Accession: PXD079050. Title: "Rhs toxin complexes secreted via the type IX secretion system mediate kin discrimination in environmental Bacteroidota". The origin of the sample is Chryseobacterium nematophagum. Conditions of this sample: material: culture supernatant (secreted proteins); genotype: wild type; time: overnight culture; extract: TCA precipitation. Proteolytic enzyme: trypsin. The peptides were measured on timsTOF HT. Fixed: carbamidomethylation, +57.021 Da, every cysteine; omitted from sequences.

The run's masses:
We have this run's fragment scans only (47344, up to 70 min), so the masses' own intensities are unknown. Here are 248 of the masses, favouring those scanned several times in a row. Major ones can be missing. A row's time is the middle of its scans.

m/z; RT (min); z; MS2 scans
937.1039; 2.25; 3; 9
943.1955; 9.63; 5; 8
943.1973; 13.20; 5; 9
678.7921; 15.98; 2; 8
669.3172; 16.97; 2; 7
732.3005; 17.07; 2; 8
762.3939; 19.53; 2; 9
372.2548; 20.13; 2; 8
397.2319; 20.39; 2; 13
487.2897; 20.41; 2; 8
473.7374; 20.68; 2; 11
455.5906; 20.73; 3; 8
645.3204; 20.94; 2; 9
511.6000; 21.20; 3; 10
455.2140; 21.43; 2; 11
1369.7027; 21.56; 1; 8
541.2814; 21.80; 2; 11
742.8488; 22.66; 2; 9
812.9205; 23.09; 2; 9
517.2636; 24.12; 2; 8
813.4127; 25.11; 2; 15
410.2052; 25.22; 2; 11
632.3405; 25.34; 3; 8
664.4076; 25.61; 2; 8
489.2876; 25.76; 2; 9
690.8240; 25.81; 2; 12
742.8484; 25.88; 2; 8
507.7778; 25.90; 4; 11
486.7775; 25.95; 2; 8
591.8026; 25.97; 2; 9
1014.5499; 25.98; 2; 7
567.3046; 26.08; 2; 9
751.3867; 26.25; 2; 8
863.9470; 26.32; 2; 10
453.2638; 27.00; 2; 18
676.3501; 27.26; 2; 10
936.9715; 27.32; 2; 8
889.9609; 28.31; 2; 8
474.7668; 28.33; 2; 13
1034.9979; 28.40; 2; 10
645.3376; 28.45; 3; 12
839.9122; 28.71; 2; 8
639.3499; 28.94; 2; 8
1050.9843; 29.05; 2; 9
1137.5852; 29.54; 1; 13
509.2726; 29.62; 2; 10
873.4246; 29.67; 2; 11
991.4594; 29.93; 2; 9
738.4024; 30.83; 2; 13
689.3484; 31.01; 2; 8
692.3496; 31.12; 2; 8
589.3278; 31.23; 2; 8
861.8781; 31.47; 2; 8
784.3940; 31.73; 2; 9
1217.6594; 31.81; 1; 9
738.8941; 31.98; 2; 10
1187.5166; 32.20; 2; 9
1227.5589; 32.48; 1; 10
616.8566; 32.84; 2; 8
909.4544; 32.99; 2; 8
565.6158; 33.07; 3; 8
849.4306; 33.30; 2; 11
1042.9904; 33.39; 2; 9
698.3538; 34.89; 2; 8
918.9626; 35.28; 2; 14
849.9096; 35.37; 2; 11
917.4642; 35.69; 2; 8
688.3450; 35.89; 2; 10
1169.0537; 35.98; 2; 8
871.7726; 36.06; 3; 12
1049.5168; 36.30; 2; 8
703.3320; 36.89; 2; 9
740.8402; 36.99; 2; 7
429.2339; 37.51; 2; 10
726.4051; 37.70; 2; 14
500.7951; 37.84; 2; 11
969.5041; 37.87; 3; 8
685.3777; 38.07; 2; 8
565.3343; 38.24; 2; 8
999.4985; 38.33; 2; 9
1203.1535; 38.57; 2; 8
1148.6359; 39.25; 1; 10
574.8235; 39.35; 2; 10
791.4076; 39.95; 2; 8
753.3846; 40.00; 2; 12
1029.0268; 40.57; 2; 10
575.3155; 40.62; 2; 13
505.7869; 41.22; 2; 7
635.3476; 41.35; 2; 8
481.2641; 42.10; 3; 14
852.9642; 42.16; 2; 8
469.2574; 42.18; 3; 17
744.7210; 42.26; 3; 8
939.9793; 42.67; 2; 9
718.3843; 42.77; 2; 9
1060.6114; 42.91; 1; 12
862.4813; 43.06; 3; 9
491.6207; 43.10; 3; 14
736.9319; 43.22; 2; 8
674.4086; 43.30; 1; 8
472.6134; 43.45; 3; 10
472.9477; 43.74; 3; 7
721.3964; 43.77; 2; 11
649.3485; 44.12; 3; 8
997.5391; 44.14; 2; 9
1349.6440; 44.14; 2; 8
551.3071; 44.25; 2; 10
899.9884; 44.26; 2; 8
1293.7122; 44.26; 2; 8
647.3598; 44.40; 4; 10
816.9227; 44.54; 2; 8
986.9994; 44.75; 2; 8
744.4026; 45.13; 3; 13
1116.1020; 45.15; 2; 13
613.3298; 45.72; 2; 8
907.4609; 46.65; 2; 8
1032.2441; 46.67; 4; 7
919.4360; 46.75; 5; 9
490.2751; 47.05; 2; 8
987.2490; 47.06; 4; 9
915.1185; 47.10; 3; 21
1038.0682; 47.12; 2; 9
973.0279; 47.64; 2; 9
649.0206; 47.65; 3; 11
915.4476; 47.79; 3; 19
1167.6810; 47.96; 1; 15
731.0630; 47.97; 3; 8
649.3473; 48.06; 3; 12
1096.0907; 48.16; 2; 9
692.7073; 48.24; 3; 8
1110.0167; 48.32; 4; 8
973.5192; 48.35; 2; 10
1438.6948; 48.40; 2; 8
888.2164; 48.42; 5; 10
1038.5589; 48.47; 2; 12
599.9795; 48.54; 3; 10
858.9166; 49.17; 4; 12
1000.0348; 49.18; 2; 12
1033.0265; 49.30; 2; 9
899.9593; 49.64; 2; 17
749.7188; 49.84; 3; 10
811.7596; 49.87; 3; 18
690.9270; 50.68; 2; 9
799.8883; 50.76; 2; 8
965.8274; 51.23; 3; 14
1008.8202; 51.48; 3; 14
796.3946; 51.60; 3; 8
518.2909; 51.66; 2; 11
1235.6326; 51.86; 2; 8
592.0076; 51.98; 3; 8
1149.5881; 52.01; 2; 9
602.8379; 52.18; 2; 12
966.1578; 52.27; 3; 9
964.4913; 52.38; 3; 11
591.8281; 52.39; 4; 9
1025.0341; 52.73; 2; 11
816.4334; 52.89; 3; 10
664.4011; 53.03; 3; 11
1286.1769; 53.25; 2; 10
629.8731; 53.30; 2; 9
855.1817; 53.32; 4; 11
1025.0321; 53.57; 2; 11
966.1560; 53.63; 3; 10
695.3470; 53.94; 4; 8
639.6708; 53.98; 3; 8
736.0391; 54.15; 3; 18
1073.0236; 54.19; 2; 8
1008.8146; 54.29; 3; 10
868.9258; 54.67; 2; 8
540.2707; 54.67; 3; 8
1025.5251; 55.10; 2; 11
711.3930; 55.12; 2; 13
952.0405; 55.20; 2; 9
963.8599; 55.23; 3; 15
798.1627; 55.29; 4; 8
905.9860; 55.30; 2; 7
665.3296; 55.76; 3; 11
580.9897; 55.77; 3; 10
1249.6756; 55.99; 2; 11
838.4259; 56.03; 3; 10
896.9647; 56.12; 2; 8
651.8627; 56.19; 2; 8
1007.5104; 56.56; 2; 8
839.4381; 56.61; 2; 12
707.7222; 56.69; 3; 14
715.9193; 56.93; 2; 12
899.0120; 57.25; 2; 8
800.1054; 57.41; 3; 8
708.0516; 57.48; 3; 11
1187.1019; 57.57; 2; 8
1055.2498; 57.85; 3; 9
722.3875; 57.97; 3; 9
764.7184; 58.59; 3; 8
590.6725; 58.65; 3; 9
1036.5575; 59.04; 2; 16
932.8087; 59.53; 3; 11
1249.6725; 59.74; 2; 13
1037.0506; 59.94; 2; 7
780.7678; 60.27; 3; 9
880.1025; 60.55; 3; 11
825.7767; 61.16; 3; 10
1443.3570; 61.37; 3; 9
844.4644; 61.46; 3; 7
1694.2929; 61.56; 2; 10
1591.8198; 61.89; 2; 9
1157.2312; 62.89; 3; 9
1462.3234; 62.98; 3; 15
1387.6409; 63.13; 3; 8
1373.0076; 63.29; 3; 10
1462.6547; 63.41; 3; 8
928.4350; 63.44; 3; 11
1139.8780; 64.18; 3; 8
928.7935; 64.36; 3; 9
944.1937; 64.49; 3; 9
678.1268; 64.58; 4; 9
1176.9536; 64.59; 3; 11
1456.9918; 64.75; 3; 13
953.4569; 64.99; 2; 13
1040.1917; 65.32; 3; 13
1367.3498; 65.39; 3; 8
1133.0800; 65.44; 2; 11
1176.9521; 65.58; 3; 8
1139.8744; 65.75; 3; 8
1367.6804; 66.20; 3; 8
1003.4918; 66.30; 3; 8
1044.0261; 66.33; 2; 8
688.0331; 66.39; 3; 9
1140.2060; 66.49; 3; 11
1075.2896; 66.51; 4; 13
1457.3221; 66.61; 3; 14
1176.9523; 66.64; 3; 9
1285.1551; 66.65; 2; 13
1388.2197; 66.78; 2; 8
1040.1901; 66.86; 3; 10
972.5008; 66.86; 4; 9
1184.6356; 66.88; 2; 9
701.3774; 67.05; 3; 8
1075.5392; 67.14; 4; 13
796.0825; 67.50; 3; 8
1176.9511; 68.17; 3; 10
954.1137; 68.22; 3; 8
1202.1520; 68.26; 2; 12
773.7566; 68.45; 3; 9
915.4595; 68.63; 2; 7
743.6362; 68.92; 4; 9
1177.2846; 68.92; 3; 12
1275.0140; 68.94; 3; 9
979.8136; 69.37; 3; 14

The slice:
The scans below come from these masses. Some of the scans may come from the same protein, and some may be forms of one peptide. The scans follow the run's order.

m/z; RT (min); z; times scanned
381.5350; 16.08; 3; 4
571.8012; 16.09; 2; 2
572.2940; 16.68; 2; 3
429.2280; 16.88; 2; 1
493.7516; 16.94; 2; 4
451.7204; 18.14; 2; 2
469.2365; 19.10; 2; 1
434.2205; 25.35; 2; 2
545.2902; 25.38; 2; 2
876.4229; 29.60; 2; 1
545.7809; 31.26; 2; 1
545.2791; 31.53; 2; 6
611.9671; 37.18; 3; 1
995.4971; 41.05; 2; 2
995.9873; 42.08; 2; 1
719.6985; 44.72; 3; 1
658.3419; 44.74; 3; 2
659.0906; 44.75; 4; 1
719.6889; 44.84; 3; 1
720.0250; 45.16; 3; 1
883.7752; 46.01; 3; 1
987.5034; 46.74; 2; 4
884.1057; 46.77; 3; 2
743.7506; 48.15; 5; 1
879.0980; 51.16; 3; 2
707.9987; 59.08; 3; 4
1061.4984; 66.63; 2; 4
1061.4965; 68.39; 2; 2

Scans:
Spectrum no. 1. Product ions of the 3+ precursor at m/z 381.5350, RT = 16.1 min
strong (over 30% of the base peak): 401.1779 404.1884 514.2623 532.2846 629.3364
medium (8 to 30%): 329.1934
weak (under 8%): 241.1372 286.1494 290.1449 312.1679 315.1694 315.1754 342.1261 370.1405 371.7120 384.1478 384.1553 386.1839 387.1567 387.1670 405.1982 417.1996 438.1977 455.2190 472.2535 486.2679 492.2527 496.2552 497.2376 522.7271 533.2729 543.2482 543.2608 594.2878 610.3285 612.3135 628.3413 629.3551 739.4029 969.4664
Peak assignments:
m/z 286.1494: b2
m/z 290.1449: y2
m/z 315.1694: y5(2+)
m/z 371.7120: y6(2+)
m/z 384.1478: b3-17
m/z 386.1839: y3-18
m/z 387.1670: y3-17
m/z 401.1779: b3
m/z 404.1884: y3
m/z 486.2679: a4
m/z 496.2552: b4-18
m/z 497.2376: b4-17
m/z 514.2623: b4
m/z 532.2846: y4
m/z 594.2878: b5-17
m/z 612.3135: y5-17
m/z 629.3364: y5
m/z 739.4029: b6
m/z 969.4664: y8-17
Best match: REDLPKNDR
Probability correct: 0.99
Source protein: T9SS C-terminal target domain-containing protein (D1632_16740, A0A3M7L8S5)

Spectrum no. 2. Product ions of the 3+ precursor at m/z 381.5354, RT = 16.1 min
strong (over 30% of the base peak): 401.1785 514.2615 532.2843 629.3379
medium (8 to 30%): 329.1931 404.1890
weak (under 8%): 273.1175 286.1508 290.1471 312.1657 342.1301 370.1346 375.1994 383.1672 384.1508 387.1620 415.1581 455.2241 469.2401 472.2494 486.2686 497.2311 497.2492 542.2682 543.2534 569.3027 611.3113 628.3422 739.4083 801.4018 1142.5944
Same precursor as scan 1 and at about the same time. The peaks in common include that scan's b2, b3, b4, b6, y2, y3, y4 and y5.
Peak assignments:
m/z 273.1175: y2-17
m/z 286.1508: b2
m/z 290.1471: y2
m/z 383.1672: b3-18
m/z 384.1508: b3-17
m/z 387.1620: y3-17
m/z 401.1785: b3
m/z 404.1890: y3
m/z 455.2241: internal-PKND
m/z 486.2686: a4
m/z 497.2311: b4-17
m/z 514.2615: b4
m/z 532.2843: y4
m/z 611.3113: b5
m/z 629.3379: y5
m/z 739.4083: b6
m/z 1142.5944: p
Best match: REDLPKNDR
Probability correct: 0.99
Source protein: T9SS C-terminal target domain-containing protein (D1632_16740, A0A3M7L8S5)

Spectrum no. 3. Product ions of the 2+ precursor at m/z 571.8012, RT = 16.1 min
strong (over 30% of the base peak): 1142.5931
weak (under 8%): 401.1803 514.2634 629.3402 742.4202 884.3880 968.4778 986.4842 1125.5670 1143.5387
Same neutral mass as scan 2, in a different charge state and at about the same time. The peaks in common include that scan's b3, b4 and y5.
Peak assignments:
m/z 401.1803: b3
m/z 514.2634: b4
m/z 629.3402: y5
m/z 742.4202: y6
m/z 968.4778: b8
m/z 986.4842: y8
m/z 1142.5931: p
Best match: REDLPKNDR
Probability correct: 0.90
Source protein: T9SS C-terminal target domain-containing protein (D1632_16740, A0A3M7L8S5)

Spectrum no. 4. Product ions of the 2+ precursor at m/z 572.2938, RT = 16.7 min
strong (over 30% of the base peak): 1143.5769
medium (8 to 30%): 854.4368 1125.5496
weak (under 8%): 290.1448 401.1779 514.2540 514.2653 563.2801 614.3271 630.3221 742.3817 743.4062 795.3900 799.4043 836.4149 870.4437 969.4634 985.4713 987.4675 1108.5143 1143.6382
Against scan 3, the neutral mass is about 0.99 Da heavier. Recurring here: that scan's b3 and b4. Shifted by that mass: that scan's b8 to 969.4634, y5 to 630.3221, y6 to 743.4062, y8 to 987.4675.
Peak assignments:
m/z 290.1448: y2
m/z 401.1779: b3
m/z 514.2653: b4
m/z 563.2801: p-18(2+)
m/z 630.3221: y5
m/z 743.4062: y6
m/z 836.4149: b7-18
m/z 854.4368: b7
m/z 969.4634: b8
m/z 987.4675: y8
m/z 1143.5769: p
Best match: REDLPKN[Deamidated]DR
Probability correct: 0.98
Source protein: T9SS C-terminal target domain-containing protein (D1632_16740, A0A3M7L8S5)

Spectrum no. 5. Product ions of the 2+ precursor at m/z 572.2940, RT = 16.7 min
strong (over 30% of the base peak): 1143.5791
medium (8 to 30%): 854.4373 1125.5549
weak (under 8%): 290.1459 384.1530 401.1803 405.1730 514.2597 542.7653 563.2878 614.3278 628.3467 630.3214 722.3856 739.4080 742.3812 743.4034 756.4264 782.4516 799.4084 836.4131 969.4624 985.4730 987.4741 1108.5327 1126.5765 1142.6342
Same precursor as scan 4 and at about the same time. Recurring here: that scan's b3, b4, b7, b8, y2, y5, y6 and y8.
Peak assignments:
m/z 290.1459: y2
m/z 384.1530: b3-17
m/z 401.1803: b3
m/z 405.1730: y3
m/z 514.2597: b4
m/z 563.2878: p-18(2+)
m/z 630.3214: y5
m/z 722.3856: b6-17
m/z 739.4080: b6
m/z 743.4034: y6
m/z 854.4373: b7
m/z 969.4624: b8
m/z 987.4741: y8
m/z 1143.5791: p
Best match: REDLPKN[Deamidated]DR
Probability correct: 0.99
Source protein: T9SS C-terminal target domain-containing protein (D1632_16740, A0A3M7L8S5)

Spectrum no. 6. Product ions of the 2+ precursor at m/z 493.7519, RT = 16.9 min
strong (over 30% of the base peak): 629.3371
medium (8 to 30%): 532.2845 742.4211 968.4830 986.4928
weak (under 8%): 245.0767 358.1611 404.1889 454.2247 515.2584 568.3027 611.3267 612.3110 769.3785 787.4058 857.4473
Against scan 1, this peptide measures about 156.09 Da lighter. The peaks in common include scan 1's y3, y4 and y5. Moved by the same mass: scan 1's b3 to 245.0767 (b2 here), b4 to 358.1611 (b3 here).
Peak assignments:
m/z 245.0767: b2
m/z 358.1611: b3
m/z 404.1889: y3
m/z 515.2584: y4-17
m/z 532.2845: y4
m/z 611.3267: y5-18
m/z 612.3110: y5-17
m/z 629.3371: y5
m/z 742.4211: y6
m/z 857.4473: y7
m/z 986.4928: p
Best match: EDLPKNDR
Probability correct: 0.99
Source protein: T9SS C-terminal target domain-containing protein (D1632_16740, A0A3M7L8S5)

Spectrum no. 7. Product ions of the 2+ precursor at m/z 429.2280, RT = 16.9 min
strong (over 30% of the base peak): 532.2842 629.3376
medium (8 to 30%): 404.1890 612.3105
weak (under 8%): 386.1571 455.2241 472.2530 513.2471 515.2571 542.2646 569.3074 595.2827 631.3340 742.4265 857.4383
Compared with scan 6, this peptide measures about 129.05 Da lighter. Shared peaks include that scan's y3, y4, y5 and y6.
Peak assignments:
m/z 404.1890: y3
m/z 455.2241: internal-PKND
m/z 515.2571: y4-17
m/z 532.2842: y4
m/z 612.3105: y5-17
m/z 629.3376: y5
m/z 742.4265: y6
Best match: DLPKNDR
Probability correct: 0.99
Source protein: T9SS C-terminal target domain-containing protein (D1632_16740, A0A3M7L8S5)

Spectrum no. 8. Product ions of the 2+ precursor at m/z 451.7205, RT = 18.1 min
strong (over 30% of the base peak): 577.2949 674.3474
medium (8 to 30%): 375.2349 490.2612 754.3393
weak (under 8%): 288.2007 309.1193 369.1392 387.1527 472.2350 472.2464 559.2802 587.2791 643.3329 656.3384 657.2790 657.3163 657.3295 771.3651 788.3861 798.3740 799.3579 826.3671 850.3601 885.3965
Peak assignments:
m/z 288.2007: y2
m/z 309.1193: b3-17
m/z 375.2349: y3
m/z 387.1527: internal-PSN[Deamidated]S
m/z 472.2464: y4-18
m/z 490.2612: y4
m/z 559.2802: y5-18
m/z 577.2949: y5
m/z 656.3384: y6-18
m/z 657.3163: y6-17
m/z 674.3474: y6
m/z 771.3651: y7-17
m/z 788.3861: y7
Best match: NNPSN[Deamidated]SIR
Probability correct: 0.99
Source protein: T9SS C-terminal target domain-containing protein (D1632_16740, A0A3M7L8S5)

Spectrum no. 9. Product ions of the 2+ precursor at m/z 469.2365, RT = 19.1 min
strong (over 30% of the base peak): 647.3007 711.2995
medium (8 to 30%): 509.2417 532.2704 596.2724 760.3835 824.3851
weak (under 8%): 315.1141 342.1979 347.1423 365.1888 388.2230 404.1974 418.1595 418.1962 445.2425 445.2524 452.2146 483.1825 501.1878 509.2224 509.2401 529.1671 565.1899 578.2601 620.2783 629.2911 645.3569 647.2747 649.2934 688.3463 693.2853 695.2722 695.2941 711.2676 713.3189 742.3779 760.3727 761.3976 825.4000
Peak assignments:
m/z 365.1888: y3
m/z 388.2230: y4-64
m/z 445.2425: y5-64
m/z 452.2146: y4
m/z 509.2401: y5
m/z 532.2704: y6-64
m/z 578.2601: y6-18
m/z 596.2724: y6
m/z 647.3007: y7-64
m/z 693.2853: y7-18
m/z 711.2995: y7
m/z 760.3835: y8-64
m/z 824.3851: y8
Best match: LLDSGSAM[Oxidation]K
Probability correct: 0.99
Source protein: T9SS C-terminal target domain-containing protein (D1632_16740, A0A3M7L8S5)

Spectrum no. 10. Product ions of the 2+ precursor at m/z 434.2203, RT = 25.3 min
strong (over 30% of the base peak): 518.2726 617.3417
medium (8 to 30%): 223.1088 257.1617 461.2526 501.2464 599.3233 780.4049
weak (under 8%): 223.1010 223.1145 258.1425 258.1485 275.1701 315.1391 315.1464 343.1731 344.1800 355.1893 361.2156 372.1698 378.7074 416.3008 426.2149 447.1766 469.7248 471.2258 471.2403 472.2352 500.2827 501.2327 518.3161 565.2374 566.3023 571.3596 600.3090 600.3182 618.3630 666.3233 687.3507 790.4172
Peak assignments:
m/z 223.1088: a2
m/z 257.1617: y2-18
m/z 258.1425: y2-17
m/z 275.1701: y2
m/z 315.1464: internal-WQ
m/z 372.1698: internal-GWQ
m/z 461.2526: y3
m/z 501.2464: y4-17
m/z 518.2726: y4
m/z 600.3182: y5-17
m/z 617.3417: y5
m/z 780.4049: y6
Best match: SYVGWQK
Probability correct: 0.99
Source protein: T9SS C-terminal target domain-containing protein (D1632_16740, A0A3M7L8S5)

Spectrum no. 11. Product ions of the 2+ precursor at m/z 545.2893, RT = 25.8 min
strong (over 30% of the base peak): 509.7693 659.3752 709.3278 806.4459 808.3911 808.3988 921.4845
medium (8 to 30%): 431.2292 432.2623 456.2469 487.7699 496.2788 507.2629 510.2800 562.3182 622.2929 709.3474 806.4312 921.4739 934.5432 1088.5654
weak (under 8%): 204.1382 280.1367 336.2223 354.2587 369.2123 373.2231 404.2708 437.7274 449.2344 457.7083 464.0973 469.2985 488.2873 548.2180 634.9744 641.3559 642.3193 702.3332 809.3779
Peak assignments:
m/z 507.2629: y4
m/z 509.7693: y9(2+)
m/z 622.2929: y5
m/z 709.3278: y6
m/z 808.3911: y7
m/z 921.4739: y8
Best match: APLVSDGQFR
Probability correct: 0.99
Source protein: T9SS C-terminal target domain-containing protein (D1632_16740, A0A3M7L8S5)

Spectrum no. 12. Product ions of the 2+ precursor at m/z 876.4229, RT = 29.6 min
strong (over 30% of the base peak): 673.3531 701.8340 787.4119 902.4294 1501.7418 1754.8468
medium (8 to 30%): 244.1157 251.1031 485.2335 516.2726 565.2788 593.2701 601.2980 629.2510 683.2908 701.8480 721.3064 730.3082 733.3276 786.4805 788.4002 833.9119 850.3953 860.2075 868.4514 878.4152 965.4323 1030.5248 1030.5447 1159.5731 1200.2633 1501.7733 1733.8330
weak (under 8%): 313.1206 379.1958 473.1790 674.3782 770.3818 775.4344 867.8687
Peak assignments:
m/z 251.1031: b2
m/z 565.2788: a5
m/z 593.2701: b5
m/z 673.3531: y6
m/z 701.8340: y12(2+)
m/z 770.3818: y7-17
m/z 787.4119: y7
m/z 850.3953: b7
m/z 902.4294: y8
m/z 965.4323: b8
m/z 1030.5248: y9
m/z 1159.5731: y10
m/z 1501.7418: y13
Best match: SYVGWQ[Deamidated]KN[Deamidated]NPSNSIR
Probability correct: 0.99
Source protein: T9SS C-terminal target domain-containing protein (D1632_16740, A0A3M7L8S5)

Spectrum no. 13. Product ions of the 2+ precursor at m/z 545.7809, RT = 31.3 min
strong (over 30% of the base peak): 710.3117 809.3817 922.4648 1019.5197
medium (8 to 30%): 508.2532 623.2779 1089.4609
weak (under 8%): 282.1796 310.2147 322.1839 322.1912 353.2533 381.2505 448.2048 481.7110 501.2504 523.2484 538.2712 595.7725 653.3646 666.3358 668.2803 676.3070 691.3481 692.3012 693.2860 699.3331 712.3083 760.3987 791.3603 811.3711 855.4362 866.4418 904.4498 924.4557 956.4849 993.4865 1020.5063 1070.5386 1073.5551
Against scan 11, this peptide measures about 0.98 Da heavier. Shifted by that mass: that scan's y4 to 508.2532, y5 to 623.2779, y6 to 710.3117, y7 to 809.3817, y8 to 922.4648.
Peak assignments:
m/z 282.1796: b3
m/z 310.2147: internal-PLV
m/z 353.2533: a4
m/z 381.2505: b4
m/z 508.2532: y4
m/z 623.2779: y5
m/z 692.3012: y6-18
m/z 693.2860: y6-17
m/z 710.3117: y6
m/z 809.3817: y7
m/z 904.4498: y8-18
m/z 922.4648: y8
m/z 1019.5197: y9
Best match: APLVSDGQ[Deamidated]FR
Probability correct: 0.95
Source protein: T9SS C-terminal target domain-containing protein (D1632_16740, A0A3M7L8S5)

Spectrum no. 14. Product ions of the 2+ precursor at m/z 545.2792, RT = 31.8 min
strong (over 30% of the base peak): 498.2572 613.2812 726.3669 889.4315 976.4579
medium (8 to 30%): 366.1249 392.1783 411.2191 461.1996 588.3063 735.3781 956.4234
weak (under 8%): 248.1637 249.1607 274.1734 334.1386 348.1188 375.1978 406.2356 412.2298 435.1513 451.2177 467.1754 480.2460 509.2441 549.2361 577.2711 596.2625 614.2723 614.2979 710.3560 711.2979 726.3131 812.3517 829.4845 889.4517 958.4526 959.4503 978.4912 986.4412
Peak assignments:
m/z 248.1637: y2
m/z 411.2191: y3
m/z 467.1754: internal-DSYT
m/z 480.2460: y4-18
m/z 498.2572: y4
m/z 596.2625: y5-17
m/z 613.2812: y5
m/z 726.3669: y6
m/z 889.4315: y7
m/z 958.4526: y8-18
m/z 959.4503: y8-17
m/z 976.4579: y8
Best match: ISYLDSYTK
Probability correct: 0.99
Source protein: T9SS C-terminal target domain-containing protein (D1632_16740, A0A3M7L8S5)

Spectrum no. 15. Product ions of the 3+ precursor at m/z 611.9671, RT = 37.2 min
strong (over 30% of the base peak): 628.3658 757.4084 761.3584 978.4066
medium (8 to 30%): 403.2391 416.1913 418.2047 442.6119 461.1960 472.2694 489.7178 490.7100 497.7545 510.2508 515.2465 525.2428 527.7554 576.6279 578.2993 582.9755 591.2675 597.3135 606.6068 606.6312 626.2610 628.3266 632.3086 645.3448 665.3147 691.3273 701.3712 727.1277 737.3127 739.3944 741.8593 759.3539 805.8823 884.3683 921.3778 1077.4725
Peak assignments:
m/z 461.1960: b7(2+)
m/z 472.2694: y4
m/z 489.7178: b8(2+)
m/z 628.3658: y6
m/z 632.3086: b5
m/z 739.3944: y7-18
m/z 757.4084: y7
m/z 761.3584: b6
m/z 921.3778: b7
m/z 978.4066: b8
m/z 1077.4725: b9
Best match: NDRVFECGVEGVDLPK
Probability correct: 0.90
Source protein: T9SS C-terminal target domain-containing protein (D1632_16740, A0A3M7L8S5)

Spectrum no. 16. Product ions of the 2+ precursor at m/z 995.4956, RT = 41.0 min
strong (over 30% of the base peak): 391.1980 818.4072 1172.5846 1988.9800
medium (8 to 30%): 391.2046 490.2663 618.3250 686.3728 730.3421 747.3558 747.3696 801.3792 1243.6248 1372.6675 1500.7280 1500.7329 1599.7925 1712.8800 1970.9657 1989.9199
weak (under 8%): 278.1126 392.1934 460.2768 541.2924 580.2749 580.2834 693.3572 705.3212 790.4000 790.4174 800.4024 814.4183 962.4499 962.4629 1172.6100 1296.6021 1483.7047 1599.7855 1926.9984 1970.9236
Peak assignments:
m/z 278.1126: b2
m/z 391.1980: b3
m/z 460.2768: y4
m/z 490.2663: b4
m/z 618.3250: b5
m/z 686.3728: y6
m/z 730.3421: b6-17
m/z 747.3696: b6
m/z 800.4024: y14(2+)
m/z 801.3792: b7-17
m/z 818.4072: b7
m/z 962.4499: y8
m/z 1172.5846: y10
m/z 1243.6248: y11
m/z 1372.6675: y12
m/z 1483.7047: y13-17
m/z 1500.7280: y13
m/z 1599.7925: y14
m/z 1712.8800: y15
Best match: NYIVQEAPIM[Oxidation]EPELQ[Deamidated]AK
Probability correct: 0.95
Source protein: T9SS C-terminal target domain-containing protein (D1632_16740, A0A3M7L8S5)

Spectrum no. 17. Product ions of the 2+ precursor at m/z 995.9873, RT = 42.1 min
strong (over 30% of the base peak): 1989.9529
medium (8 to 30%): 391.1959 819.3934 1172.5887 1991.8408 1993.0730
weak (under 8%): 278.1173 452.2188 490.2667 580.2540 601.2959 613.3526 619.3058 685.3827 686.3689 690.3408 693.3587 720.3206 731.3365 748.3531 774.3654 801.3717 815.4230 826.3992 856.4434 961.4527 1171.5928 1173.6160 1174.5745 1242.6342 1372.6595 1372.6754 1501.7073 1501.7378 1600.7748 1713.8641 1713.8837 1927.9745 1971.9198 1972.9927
Relative to scan 16, the neutral mass is about 0.98 Da heavier. Shared peaks include scan 16's b2, b3, b4, y6, y10 and y12. Moved by the same mass: that scan's b5 to 619.3058, b6 to 748.3531, b7 to 819.3934, y13 to 1501.7073, y14 to 1600.7748.
Peak assignments:
m/z 278.1173: b2
m/z 391.1959: b3
m/z 490.2667: b4
m/z 601.2959: b5-18
m/z 619.3058: b5
m/z 686.3689: y6
m/z 731.3365: b6-17
m/z 748.3531: b6
m/z 801.3717: b7-18
m/z 815.4230: y7
m/z 819.3934: b7
m/z 1172.5887: y10
m/z 1372.6595: y12
m/z 1501.7073: y13
m/z 1600.7748: y14
m/z 1713.8641: y15
Best match: NYIVQ[Deamidated]EAPIM[Oxidation]EPELQ[Deamidated]AK
Probability correct: 0.99
Source protein: T9SS C-terminal target domain-containing protein (D1632_16740, A0A3M7L8S5)

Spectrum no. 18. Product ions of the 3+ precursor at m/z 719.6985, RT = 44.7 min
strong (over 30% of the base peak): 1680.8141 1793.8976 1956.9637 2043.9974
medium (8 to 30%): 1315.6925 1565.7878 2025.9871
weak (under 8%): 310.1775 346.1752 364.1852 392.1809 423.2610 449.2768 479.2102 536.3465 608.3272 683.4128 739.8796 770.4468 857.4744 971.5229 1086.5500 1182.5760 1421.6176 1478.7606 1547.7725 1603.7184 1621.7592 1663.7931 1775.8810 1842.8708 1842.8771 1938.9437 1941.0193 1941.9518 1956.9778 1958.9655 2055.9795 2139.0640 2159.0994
Relative to scan 14, the neutral mass is about 1067.53 Da heavier. Moved by the same mass: that scan's y2 to 1315.6925 (y11 here), y3 to 1478.7606 (y12 here), y4 to 1565.7878 (y13 here), y5 to 1680.8141 (y14 here), y6 to 1793.8976 (y15 here).
Peak assignments:
m/z 310.1775: y2
m/z 346.1752: b3-18
m/z 364.1852: b3
m/z 392.1809: internal-YLD
m/z 423.2610: y3
m/z 536.3465: y4
m/z 683.4128: y5
m/z 739.8796: y12(2+)
m/z 770.4468: y6
m/z 857.4744: y7
m/z 971.5229: y8
m/z 1086.5500: y9
m/z 1315.6925: y11
m/z 1478.7606: y12
m/z 1547.7725: y13-18
m/z 1565.7878: y13
m/z 1603.7184: b14-18
m/z 1663.7931: y14-17
m/z 1680.8141: y14
m/z 1775.8810: y15-18
m/z 1793.8976: y15
m/z 1938.9437: y16-18
m/z 1956.9637: y16
m/z 2025.9871: y17-18
m/z 2043.9974: y17
Best match: ISYLDSYTKDNSSFILYK
Probability correct: 0.99
Source protein: T9SS C-terminal target domain-containing protein (D1632_16740, A0A3M7L8S5)

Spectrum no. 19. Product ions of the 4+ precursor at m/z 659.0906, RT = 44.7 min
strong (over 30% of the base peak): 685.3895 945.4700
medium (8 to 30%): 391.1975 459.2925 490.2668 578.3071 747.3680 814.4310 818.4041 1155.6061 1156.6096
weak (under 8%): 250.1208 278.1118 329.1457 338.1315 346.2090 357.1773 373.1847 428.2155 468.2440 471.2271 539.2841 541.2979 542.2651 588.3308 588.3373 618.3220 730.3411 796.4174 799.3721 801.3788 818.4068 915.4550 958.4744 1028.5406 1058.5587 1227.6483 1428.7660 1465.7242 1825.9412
Against scan 17, this peptide measures about 642.37 Da heavier. The peaks in common include scan 17's b2, b3 and b4.
Peak assignments:
m/z 250.1208: a2
m/z 278.1118: b2
m/z 329.1457: internal-QEA
m/z 357.1773: internal-VQE
m/z 373.1847: b3-18
m/z 391.1975: b3
m/z 428.2155: internal-VQEA
m/z 468.2440: internal-PELQ
m/z 471.2271: internal-PIME
m/z 490.2668: b4
m/z 539.2841: internal-PELQA
m/z 618.3220: b5
m/z 730.3411: b6-17
m/z 747.3680: b6
m/z 801.3788: b7-17
m/z 818.4041: b7
m/z 915.4550: b8
m/z 1028.5406: b9
Best match: NYIVQEAPIMEPELQAKFPEMR
Probability correct: 0.90
Source protein: T9SS C-terminal target domain-containing protein (D1632_16740, A0A3M7L8S5)

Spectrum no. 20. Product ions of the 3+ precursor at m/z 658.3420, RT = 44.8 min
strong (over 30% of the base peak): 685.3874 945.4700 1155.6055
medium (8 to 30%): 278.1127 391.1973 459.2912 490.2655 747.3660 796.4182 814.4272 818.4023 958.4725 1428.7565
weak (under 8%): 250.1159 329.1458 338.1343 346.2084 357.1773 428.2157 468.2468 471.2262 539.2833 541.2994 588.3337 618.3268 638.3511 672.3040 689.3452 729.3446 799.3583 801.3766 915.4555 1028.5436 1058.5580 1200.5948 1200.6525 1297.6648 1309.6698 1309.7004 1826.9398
Compared with scan 19, the neutral mass is about 660.33 Da lighter. Shared peaks include that scan's b2, b3, b4, b5, b6, b7, b8 and b9.
Peak assignments:
m/z 250.1159: a2
m/z 278.1127: b2
m/z 329.1458: internal-QEA
m/z 346.2084: y3
m/z 357.1773: internal-VQE
m/z 391.1973: b3
m/z 428.2157: internal-VQEA
m/z 459.2912: y4
m/z 468.2468: internal-PELQ
m/z 471.2262: internal-PIME
m/z 490.2655: b4
m/z 539.2833: internal-PELQA
m/z 588.3337: y5
m/z 618.3268: b5
m/z 685.3874: y6
m/z 747.3660: b6
m/z 796.4182: y7-18
m/z 801.3766: b7-17
m/z 814.4272: y7
m/z 818.4023: b7
m/z 915.4555: b8
m/z 945.4700: y8
m/z 1028.5436: b9
m/z 1058.5580: y9
m/z 1155.6055: y10
Best match: NYIVQEAPIMEPELQAK
Probability correct: 0.99
Source protein: T9SS C-terminal target domain-containing protein (D1632_16740, A0A3M7L8S5)

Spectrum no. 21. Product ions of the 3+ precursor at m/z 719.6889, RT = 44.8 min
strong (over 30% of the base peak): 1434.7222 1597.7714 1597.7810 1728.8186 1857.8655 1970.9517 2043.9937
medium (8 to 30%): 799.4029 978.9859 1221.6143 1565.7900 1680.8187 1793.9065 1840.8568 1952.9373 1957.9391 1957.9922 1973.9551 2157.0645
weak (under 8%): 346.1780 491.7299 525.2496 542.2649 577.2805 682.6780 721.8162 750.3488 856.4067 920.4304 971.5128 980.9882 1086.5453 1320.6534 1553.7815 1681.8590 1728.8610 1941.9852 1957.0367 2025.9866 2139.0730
The same precursor as scan 18 and at about the same time. The peaks in common include scan 18's y8, y9, y13, y14, y15 and y17.
Peak assignments:
m/z 346.1780: b3-18
m/z 971.5128: y8
m/z 978.9859: y16(2+)
m/z 1086.5453: y9
m/z 1565.7900: y13
m/z 1680.8187: y14
m/z 1793.9065: y15
m/z 2025.9866: y17-18
m/z 2043.9937: y17
Best match: ISYLDSYTKDNSSFILYK
Probability correct: 0.90
Source protein: T9SS C-terminal target domain-containing protein (D1632_16740, A0A3M7L8S5)

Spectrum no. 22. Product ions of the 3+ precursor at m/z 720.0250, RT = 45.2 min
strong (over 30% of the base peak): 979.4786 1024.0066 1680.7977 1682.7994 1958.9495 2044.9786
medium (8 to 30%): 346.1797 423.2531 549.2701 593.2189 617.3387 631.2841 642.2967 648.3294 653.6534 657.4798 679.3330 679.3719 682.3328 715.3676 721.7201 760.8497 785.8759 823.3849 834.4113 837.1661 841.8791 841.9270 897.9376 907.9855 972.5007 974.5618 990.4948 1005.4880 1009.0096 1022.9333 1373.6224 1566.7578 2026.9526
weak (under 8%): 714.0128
Against scan 18, the neutral mass is about 0.98 Da heavier. The peaks in common include scan 18's y3. Moved by the same mass: scan 18's y8 to 972.5007, y13 to 1566.7578, y17 to 2044.9786.
Peak assignments:
m/z 346.1797: b3-18
m/z 423.2531: y3
m/z 642.2967: b11-18(2+)
m/z 679.3330: b6
m/z 682.3328: y17(3+)
m/z 714.0128: p-18(3+)
m/z 897.9376: y15(2+)
m/z 972.5007: y8
m/z 979.4786: y16(2+)
m/z 1566.7578: y13
m/z 2026.9526: y17-18
m/z 2044.9786: y17
Best match: ISYLDSYTKDN[Deamidated]SSFILYK
Probability correct: 0.80
Source protein: T9SS C-terminal target domain-containing protein (D1632_16740, A0A3M7L8S5), if the peptide is right

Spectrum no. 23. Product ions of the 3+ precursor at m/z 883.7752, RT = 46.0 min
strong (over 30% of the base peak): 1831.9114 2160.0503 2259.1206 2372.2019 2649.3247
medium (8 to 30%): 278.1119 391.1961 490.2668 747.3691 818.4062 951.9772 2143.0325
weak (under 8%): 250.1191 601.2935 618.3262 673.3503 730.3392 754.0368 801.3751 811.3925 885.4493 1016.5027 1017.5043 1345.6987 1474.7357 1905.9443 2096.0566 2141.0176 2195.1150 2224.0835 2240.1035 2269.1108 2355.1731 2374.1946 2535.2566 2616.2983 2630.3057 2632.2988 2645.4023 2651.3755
Against scan 19, this peptide measures about 15.97 Da heavier. Recurring here: scan 19's b2, b3, b4, b5, b6 and b7.
Peak assignments:
m/z 250.1191: a2
m/z 278.1119: b2
m/z 391.1961: b3
m/z 490.2668: b4
m/z 601.2935: b5-17
m/z 618.3262: b5
m/z 673.3503: y11(2+)
m/z 730.3392: b6-17
m/z 747.3691: b6
m/z 801.3751: b7-17
m/z 811.3925: y13(2+)
m/z 818.4062: b7
m/z 951.9772: y16(2+)
m/z 1016.5027: y17(2+)
m/z 1345.6987: y11
m/z 1474.7357: y12
m/z 1831.9114: y15
m/z 2096.0566: y18-64
m/z 2143.0325: y18-17
m/z 2160.0503: y18
m/z 2195.1150: y19-64
m/z 2259.1206: y19
m/z 2355.1731: y20-17
m/z 2372.2019: y20
m/z 2535.2566: y21
m/z 2649.3247: p
Best match: NYIVQEAPIM[Oxidation]EPELQAKFPEMR
Probability correct: 0.90
Source protein: T9SS C-terminal target domain-containing protein (D1632_16740, A0A3M7L8S5)

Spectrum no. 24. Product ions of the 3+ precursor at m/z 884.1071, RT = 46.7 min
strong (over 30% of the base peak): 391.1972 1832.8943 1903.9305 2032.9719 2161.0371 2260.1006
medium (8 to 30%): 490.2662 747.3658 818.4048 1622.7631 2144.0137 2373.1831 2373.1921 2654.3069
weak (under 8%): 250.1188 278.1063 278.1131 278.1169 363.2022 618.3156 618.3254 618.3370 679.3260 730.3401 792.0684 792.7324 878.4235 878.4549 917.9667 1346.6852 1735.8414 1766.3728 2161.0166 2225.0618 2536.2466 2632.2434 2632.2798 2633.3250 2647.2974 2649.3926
Against scan 23, the neutral mass is about 1.00 Da heavier. The peaks in common include that scan's b2, b3, b4, b5, b6 and b7. Moved by the same mass: scan 23's y11 to 1346.6852, y15 to 1832.8943, y18 to 2161.0371, y19 to 2260.1006, y20 to 2373.1831.
Peak assignments:
m/z 250.1188: a2
m/z 278.1131: b2
m/z 363.2022: a3
m/z 391.1972: b3
m/z 490.2662: b4
m/z 618.3254: b5
m/z 679.3260: y5
m/z 730.3401: b6-17
m/z 747.3658: b6
m/z 818.4048: b7
m/z 878.4235: p-17(3+)
m/z 878.4549: y7
m/z 1346.6852: y11
m/z 1622.7631: y13
m/z 1735.8414: y14
m/z 1832.8943: y15
m/z 1903.9305: y16
m/z 2032.9719: y17
m/z 2144.0137: y18-17
m/z 2161.0371: y18
m/z 2260.1006: y19
m/z 2373.1831: y20
m/z 2536.2466: y21
Best match: NYIVQEAPIM[Oxidation]EPELQ[Deamidated]AKFPEMR
Probability correct: 0.95
Source protein: T9SS C-terminal target domain-containing protein (D1632_16740, A0A3M7L8S5)

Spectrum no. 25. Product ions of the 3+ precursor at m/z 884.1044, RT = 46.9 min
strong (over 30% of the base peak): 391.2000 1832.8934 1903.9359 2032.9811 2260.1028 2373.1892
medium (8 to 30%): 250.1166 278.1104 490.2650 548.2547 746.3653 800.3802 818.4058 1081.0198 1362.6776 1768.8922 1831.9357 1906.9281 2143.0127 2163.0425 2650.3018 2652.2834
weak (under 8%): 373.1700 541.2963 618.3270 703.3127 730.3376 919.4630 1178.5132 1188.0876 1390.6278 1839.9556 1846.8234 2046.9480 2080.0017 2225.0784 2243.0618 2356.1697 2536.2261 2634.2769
The same precursor as scan 24 and at about the same time. A modification may sit on another residue here, which would move the fragments between the two sites. Shared peaks include that scan's b5, b7, y15, y16, y17, y19, y20 and y21.
Peak assignments:
m/z 250.1166: a2
m/z 278.1104: b2
m/z 391.2000: b3
m/z 490.2650: b4
m/z 548.2547: y4
m/z 618.3270: b5
m/z 730.3376: b6-17
m/z 746.3653: y12(2+)
m/z 818.4058: b7
m/z 1081.0198: y18(2+)
m/z 1362.6776: y11
m/z 1768.8922: y15-64
m/z 1832.8934: y15
m/z 1903.9359: y16
m/z 2032.9811: y17
m/z 2143.0127: y18-18
m/z 2243.0618: y19-17
m/z 2260.1028: y19
m/z 2356.1697: y20-17
m/z 2373.1892: y20
m/z 2536.2261: y21
m/z 2650.3018: p
Best match: NYIVQEAPIMEPELQ[Deamidated]AKFPEM[Oxidation]R
Probability correct: 0.85
Source protein: T9SS C-terminal target domain-containing protein (D1632_16740, A0A3M7L8S5)

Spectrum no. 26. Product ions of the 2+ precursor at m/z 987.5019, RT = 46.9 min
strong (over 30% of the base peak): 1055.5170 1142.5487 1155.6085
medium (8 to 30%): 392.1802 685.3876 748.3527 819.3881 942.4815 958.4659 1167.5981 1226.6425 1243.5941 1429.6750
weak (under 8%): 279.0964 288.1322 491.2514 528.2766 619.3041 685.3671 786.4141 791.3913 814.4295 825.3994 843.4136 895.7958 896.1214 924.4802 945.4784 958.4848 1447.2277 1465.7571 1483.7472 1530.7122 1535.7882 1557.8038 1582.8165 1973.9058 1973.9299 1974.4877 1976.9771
Compared with scan 20, the neutral mass is about 0.99 Da heavier. Recurring here: that scan's y6, y7, y8 and y10. Moved by the same mass: that scan's b2 to 279.0964, b3 to 392.1802, b4 to 491.2514, b5 to 619.3041, b6 to 748.3527.
Peak assignments:
m/z 279.0964: b2
m/z 392.1802: b3
m/z 491.2514: b4
m/z 619.3041: b5
m/z 685.3876: y6
m/z 748.3527: b6
m/z 791.3913: a7
m/z 814.4295: y7
m/z 819.3881: b7
m/z 945.4784: y8
m/z 1142.5487: b10-18
m/z 1155.6085: y10
m/z 1226.6425: y11
m/z 1483.7472: y13
m/z 1582.8165: y14
Best match: N[Deamidated]YIVQEAPIMEPELQAK
Probability correct: 0.95
Source protein: T9SS C-terminal target domain-containing protein (D1632_16740, A0A3M7L8S5)

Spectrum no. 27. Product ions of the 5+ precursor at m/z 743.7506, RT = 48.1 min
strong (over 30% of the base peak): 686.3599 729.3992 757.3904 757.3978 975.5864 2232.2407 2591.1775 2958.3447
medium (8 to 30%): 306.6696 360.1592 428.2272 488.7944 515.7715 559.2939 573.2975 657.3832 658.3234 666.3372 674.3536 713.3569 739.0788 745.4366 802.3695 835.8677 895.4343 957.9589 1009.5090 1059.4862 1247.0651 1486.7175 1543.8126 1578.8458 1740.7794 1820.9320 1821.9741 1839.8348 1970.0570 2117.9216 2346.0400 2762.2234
Peak assignments:
m/z 360.1592: internal-DPF
m/z 686.3599: b8
m/z 729.3992: a9
m/z 757.3978: b9
m/z 1059.4862: y18(2+)
m/z 1247.0651: y21(2+)
m/z 1740.7794: y15
m/z 1839.8348: y16
m/z 2117.9216: y18
m/z 2346.0400: y20
m/z 2762.2234: y24
m/z 2958.3447: y26
Best match: ARGVTGSGAPVGDPFDIDYVAHEMGHQ[Deamidated]FGANHTFR
Probability correct: 0.35
Lower-ranked matches: ARGVTGSGAPVGDPFDIDYVAHEMGHQFGAN[Deamidated]HTFR - 0.15
The fragments leave the site open.
Source protein: T9SS C-terminal target domain-containing protein (D1632_16740, A0A3M7L8S5), if the peptide is right

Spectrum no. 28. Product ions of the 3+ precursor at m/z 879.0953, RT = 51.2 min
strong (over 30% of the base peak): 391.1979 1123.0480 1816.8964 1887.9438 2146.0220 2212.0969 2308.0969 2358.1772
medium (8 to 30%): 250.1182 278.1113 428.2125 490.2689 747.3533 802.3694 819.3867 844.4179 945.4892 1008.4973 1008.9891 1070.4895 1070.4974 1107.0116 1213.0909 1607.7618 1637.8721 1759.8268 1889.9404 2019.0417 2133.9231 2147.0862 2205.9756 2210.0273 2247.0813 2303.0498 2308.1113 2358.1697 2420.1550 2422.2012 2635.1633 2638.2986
Compared with scan 19, this peptide measures about 1.93 Da heavier. Recurring here: scan 19's b2, b3 and b4.
Peak assignments:
m/z 250.1182: a2
m/z 278.1113: b2
m/z 391.1979: b3
m/z 490.2689: b4
m/z 802.3694: b7-17
m/z 819.3867: b7
m/z 1008.9891: y17(2+)
m/z 1123.0480: y19(2+)
m/z 1816.8964: y15
m/z 1887.9438: y16
m/z 2146.0220: y18
m/z 2358.1697: y20
Best match: NYIVQ[Deamidated]EAPIMEPELQ[Deamidated]AKFPEMR
Probability correct: 0.90
Source protein: T9SS C-terminal target domain-containing protein (D1632_16740, A0A3M7L8S5)

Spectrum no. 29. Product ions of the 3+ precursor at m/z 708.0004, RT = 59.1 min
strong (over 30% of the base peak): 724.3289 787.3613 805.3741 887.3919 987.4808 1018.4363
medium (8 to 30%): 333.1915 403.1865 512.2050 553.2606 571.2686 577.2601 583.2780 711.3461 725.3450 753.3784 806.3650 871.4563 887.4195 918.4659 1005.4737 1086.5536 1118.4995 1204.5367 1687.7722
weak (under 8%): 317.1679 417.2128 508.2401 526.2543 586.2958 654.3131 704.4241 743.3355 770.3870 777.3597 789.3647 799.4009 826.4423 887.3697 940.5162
Peak assignments:
m/z 333.1915: y2
m/z 417.2128: b4-18
m/z 571.2686: internal-PDTGIS
m/z 577.2601: y4
m/z 724.3289: y5
m/z 787.3613: b8-18
m/z 805.3741: b8
m/z 887.3919: y6
m/z 918.4659: b9
m/z 987.4808: b10-18
m/z 1018.4363: y7
m/z 1086.5536: b11-18
m/z 1204.5367: y9
m/z 1687.7722: y14
Best match: FSVTPDTGISVMYFDEWK
Probability correct: 0.99
Source protein: T9SS C-terminal target domain-containing protein (D1632_16740, A0A3M7L8S5)

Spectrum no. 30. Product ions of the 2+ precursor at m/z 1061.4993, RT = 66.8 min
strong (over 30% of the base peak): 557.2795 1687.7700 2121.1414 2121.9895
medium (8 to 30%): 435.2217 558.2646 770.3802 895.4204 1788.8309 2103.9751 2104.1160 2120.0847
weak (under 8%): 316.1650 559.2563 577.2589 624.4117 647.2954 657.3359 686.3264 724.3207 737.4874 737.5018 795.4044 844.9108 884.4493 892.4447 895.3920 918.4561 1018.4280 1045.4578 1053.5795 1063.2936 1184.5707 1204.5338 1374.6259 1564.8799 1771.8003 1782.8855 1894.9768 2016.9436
Same neutral mass as scan 29, in a different charge state, but 8 min later. Shared peaks include that scan's b9, y4, y5, y7, y9 and y14.
Peak assignments:
m/z 316.1650: b3-18
m/z 435.2217: b4
m/z 559.2563: y4-18
m/z 577.2589: y4
m/z 647.2954: b6
m/z 724.3207: y5
m/z 918.4561: b9
m/z 1018.4280: y7
m/z 1204.5338: y9
m/z 1374.6259: y11
m/z 1687.7700: y14
m/z 1771.8003: b16-18
m/z 1788.8309: y15
Best match: FSVTPDTGISVMYFDEWK
Probability correct: 0.90
Source protein: T9SS C-terminal target domain-containing protein (D1632_16740, A0A3M7L8S5)
Likely interfering peptide: IIILGNLGGSNWINVPNNGR, 2+, precursor 1061.08. Ions: y5 557.2795, b7 737.4874, b15 1564.8799, y18 1894.9768

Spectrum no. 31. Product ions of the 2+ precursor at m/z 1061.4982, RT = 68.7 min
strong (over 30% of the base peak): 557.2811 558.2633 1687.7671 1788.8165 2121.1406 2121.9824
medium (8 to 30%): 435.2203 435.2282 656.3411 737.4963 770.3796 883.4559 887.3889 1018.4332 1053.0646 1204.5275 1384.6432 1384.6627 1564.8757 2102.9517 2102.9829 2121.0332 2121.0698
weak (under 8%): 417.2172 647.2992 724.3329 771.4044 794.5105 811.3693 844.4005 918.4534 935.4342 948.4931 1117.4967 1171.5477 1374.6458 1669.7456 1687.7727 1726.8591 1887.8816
The same precursor as scan 30, but 2 min later. Recurring here: scan 30's b6, b9, y5, y7, y9, y11, y14 and y15.
Peak assignments:
m/z 417.2172: b4-18
m/z 435.2203: b4
m/z 647.2992: b6
m/z 724.3329: y5
m/z 844.4005: y14(2+)
m/z 887.3889: y6
m/z 918.4534: b9
m/z 935.4342: y16-18(2+)
m/z 1018.4332: y7
m/z 1117.4967: y8
m/z 1204.5275: y9
m/z 1374.6458: y11
m/z 1669.7456: y14-18
m/z 1687.7671: y14
m/z 1788.8165: y15
m/z 1887.8816: y16
m/z 2121.9824: p
Best match: FSVTPDTGISVMYFDEWK
Probability correct: 0.99
Source protein: T9SS C-terminal target domain-containing protein (D1632_16740, A0A3M7L8S5)
Likely interfering peptide: IIILGNLGGSNWINVPNNGR, 2+, precursor 1061.08. Ions: y5 557.2811, b7 737.4963, b8 794.5105, y13 1384.6627, b15 1564.8757

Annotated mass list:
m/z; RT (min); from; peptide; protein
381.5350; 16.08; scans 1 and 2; REDLPKNDR; T9SS C-terminal target domain-containing protein (A0A3M7L8S5)
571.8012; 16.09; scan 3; REDLPKNDR; T9SS C-terminal target domain-containing protein (A0A3M7L8S5)
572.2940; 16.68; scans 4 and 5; REDLPKN[Deamidated]DR; T9SS C-terminal target domain-containing protein (A0A3M7L8S5)
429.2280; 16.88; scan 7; DLPKNDR; T9SS C-terminal target domain-containing protein (A0A3M7L8S5)
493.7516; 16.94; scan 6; EDLPKNDR; T9SS C-terminal target domain-containing protein (A0A3M7L8S5)
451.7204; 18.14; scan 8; NNPSN[Deamidated]SIR; T9SS C-terminal target domain-containing protein (A0A3M7L8S5)
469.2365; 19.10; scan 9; LLDSGSAM[Oxidation]K; T9SS C-terminal target domain-containing protein (A0A3M7L8S5)
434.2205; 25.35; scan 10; SYVGWQK; T9SS C-terminal target domain-containing protein (A0A3M7L8S5)
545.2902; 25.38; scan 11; APLVSDGQFR; T9SS C-terminal target domain-containing protein (A0A3M7L8S5)
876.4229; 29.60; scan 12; SYVGWQ[Deamidated]KN[Deamidated]NPSNSIR; T9SS C-terminal target domain-containing protein (A0A3M7L8S5)
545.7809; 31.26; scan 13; APLVSDGQ[Deamidated]FR; T9SS C-terminal target domain-containing protein (A0A3M7L8S5)
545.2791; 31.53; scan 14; ISYLDSYTK; T9SS C-terminal target domain-containing protein (A0A3M7L8S5)
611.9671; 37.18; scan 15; NDRVFECGVEGVDLPK; T9SS C-terminal target domain-containing protein (A0A3M7L8S5)
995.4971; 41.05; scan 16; NYIVQEAPIM[Oxidation]EPELQ[Deamidated]AK; T9SS C-terminal target domain-containing protein (A0A3M7L8S5)
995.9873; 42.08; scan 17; NYIVQ[Deamidated]EAPIM[Oxidation]EPELQ[Deamidated]AK; T9SS C-terminal target domain-containing protein (A0A3M7L8S5)
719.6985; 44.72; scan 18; ISYLDSYTKDNSSFILYK; T9SS C-terminal target domain-containing protein (A0A3M7L8S5)
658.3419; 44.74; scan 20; NYIVQEAPIMEPELQAK; T9SS C-terminal target domain-containing protein (A0A3M7L8S5)
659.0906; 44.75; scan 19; NYIVQEAPIMEPELQAKFPEMR; T9SS C-terminal target domain-containing protein (A0A3M7L8S5)
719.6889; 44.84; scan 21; ISYLDSYTKDNSSFILYK; T9SS C-terminal target domain-containing protein (A0A3M7L8S5)
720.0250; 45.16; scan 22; ISYLDSYTKDN[Deamidated]SSFILYK (uncertain); T9SS C-terminal target domain-containing protein (A0A3M7L8S5), if the peptide is right
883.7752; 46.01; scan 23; NYIVQEAPIM[Oxidation]EPELQAKFPEMR; T9SS C-terminal target domain-containing protein (A0A3M7L8S5)
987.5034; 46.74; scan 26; N[Deamidated]YIVQEAPIMEPELQAK; T9SS C-terminal target domain-containing protein (A0A3M7L8S5)
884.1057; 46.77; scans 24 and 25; NYIVQEAPIM[Oxidation]EPELQ[Deamidated]AKFPEMR; T9SS C-terminal target domain-containing protein (A0A3M7L8S5)
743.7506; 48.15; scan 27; ARGVTGSGAPVGDPFDIDYVAHEMGHQ[Deamidated]FGANHTFR (only a guess); T9SS C-terminal target domain-containing protein (A0A3M7L8S5), if the peptide is right
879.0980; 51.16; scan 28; NYIVQ[Deamidated]EAPIMEPELQ[Deamidated]AKFPEMR; T9SS C-terminal target domain-containing protein (A0A3M7L8S5)
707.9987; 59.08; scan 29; FSVTPDTGISVMYFDEWK; T9SS C-terminal target domain-containing protein (A0A3M7L8S5)
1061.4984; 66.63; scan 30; FSVTPDTGISVMYFDEWK; T9SS C-terminal target domain-containing protein (A0A3M7L8S5)
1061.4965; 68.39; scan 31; FSVTPDTGISVMYFDEWK; T9SS C-terminal target domain-containing protein (A0A3M7L8S5)

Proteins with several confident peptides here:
- Scans 1, 2, 3, 4, 5, 6, 7, 8, 9, 10, 11, 12, 13, 14, 15, 16, 17, 18, 19, 20, 21, 23, 24, 25, 26, 28, 29, 30 and 31: 14 peptides of T9SS C-terminal target domain-containing protein (D1632_16740, A0A3M7L8S5). These scans cover residues 87-200 of its 732 residues. Scans 22 and 27 may belong here too.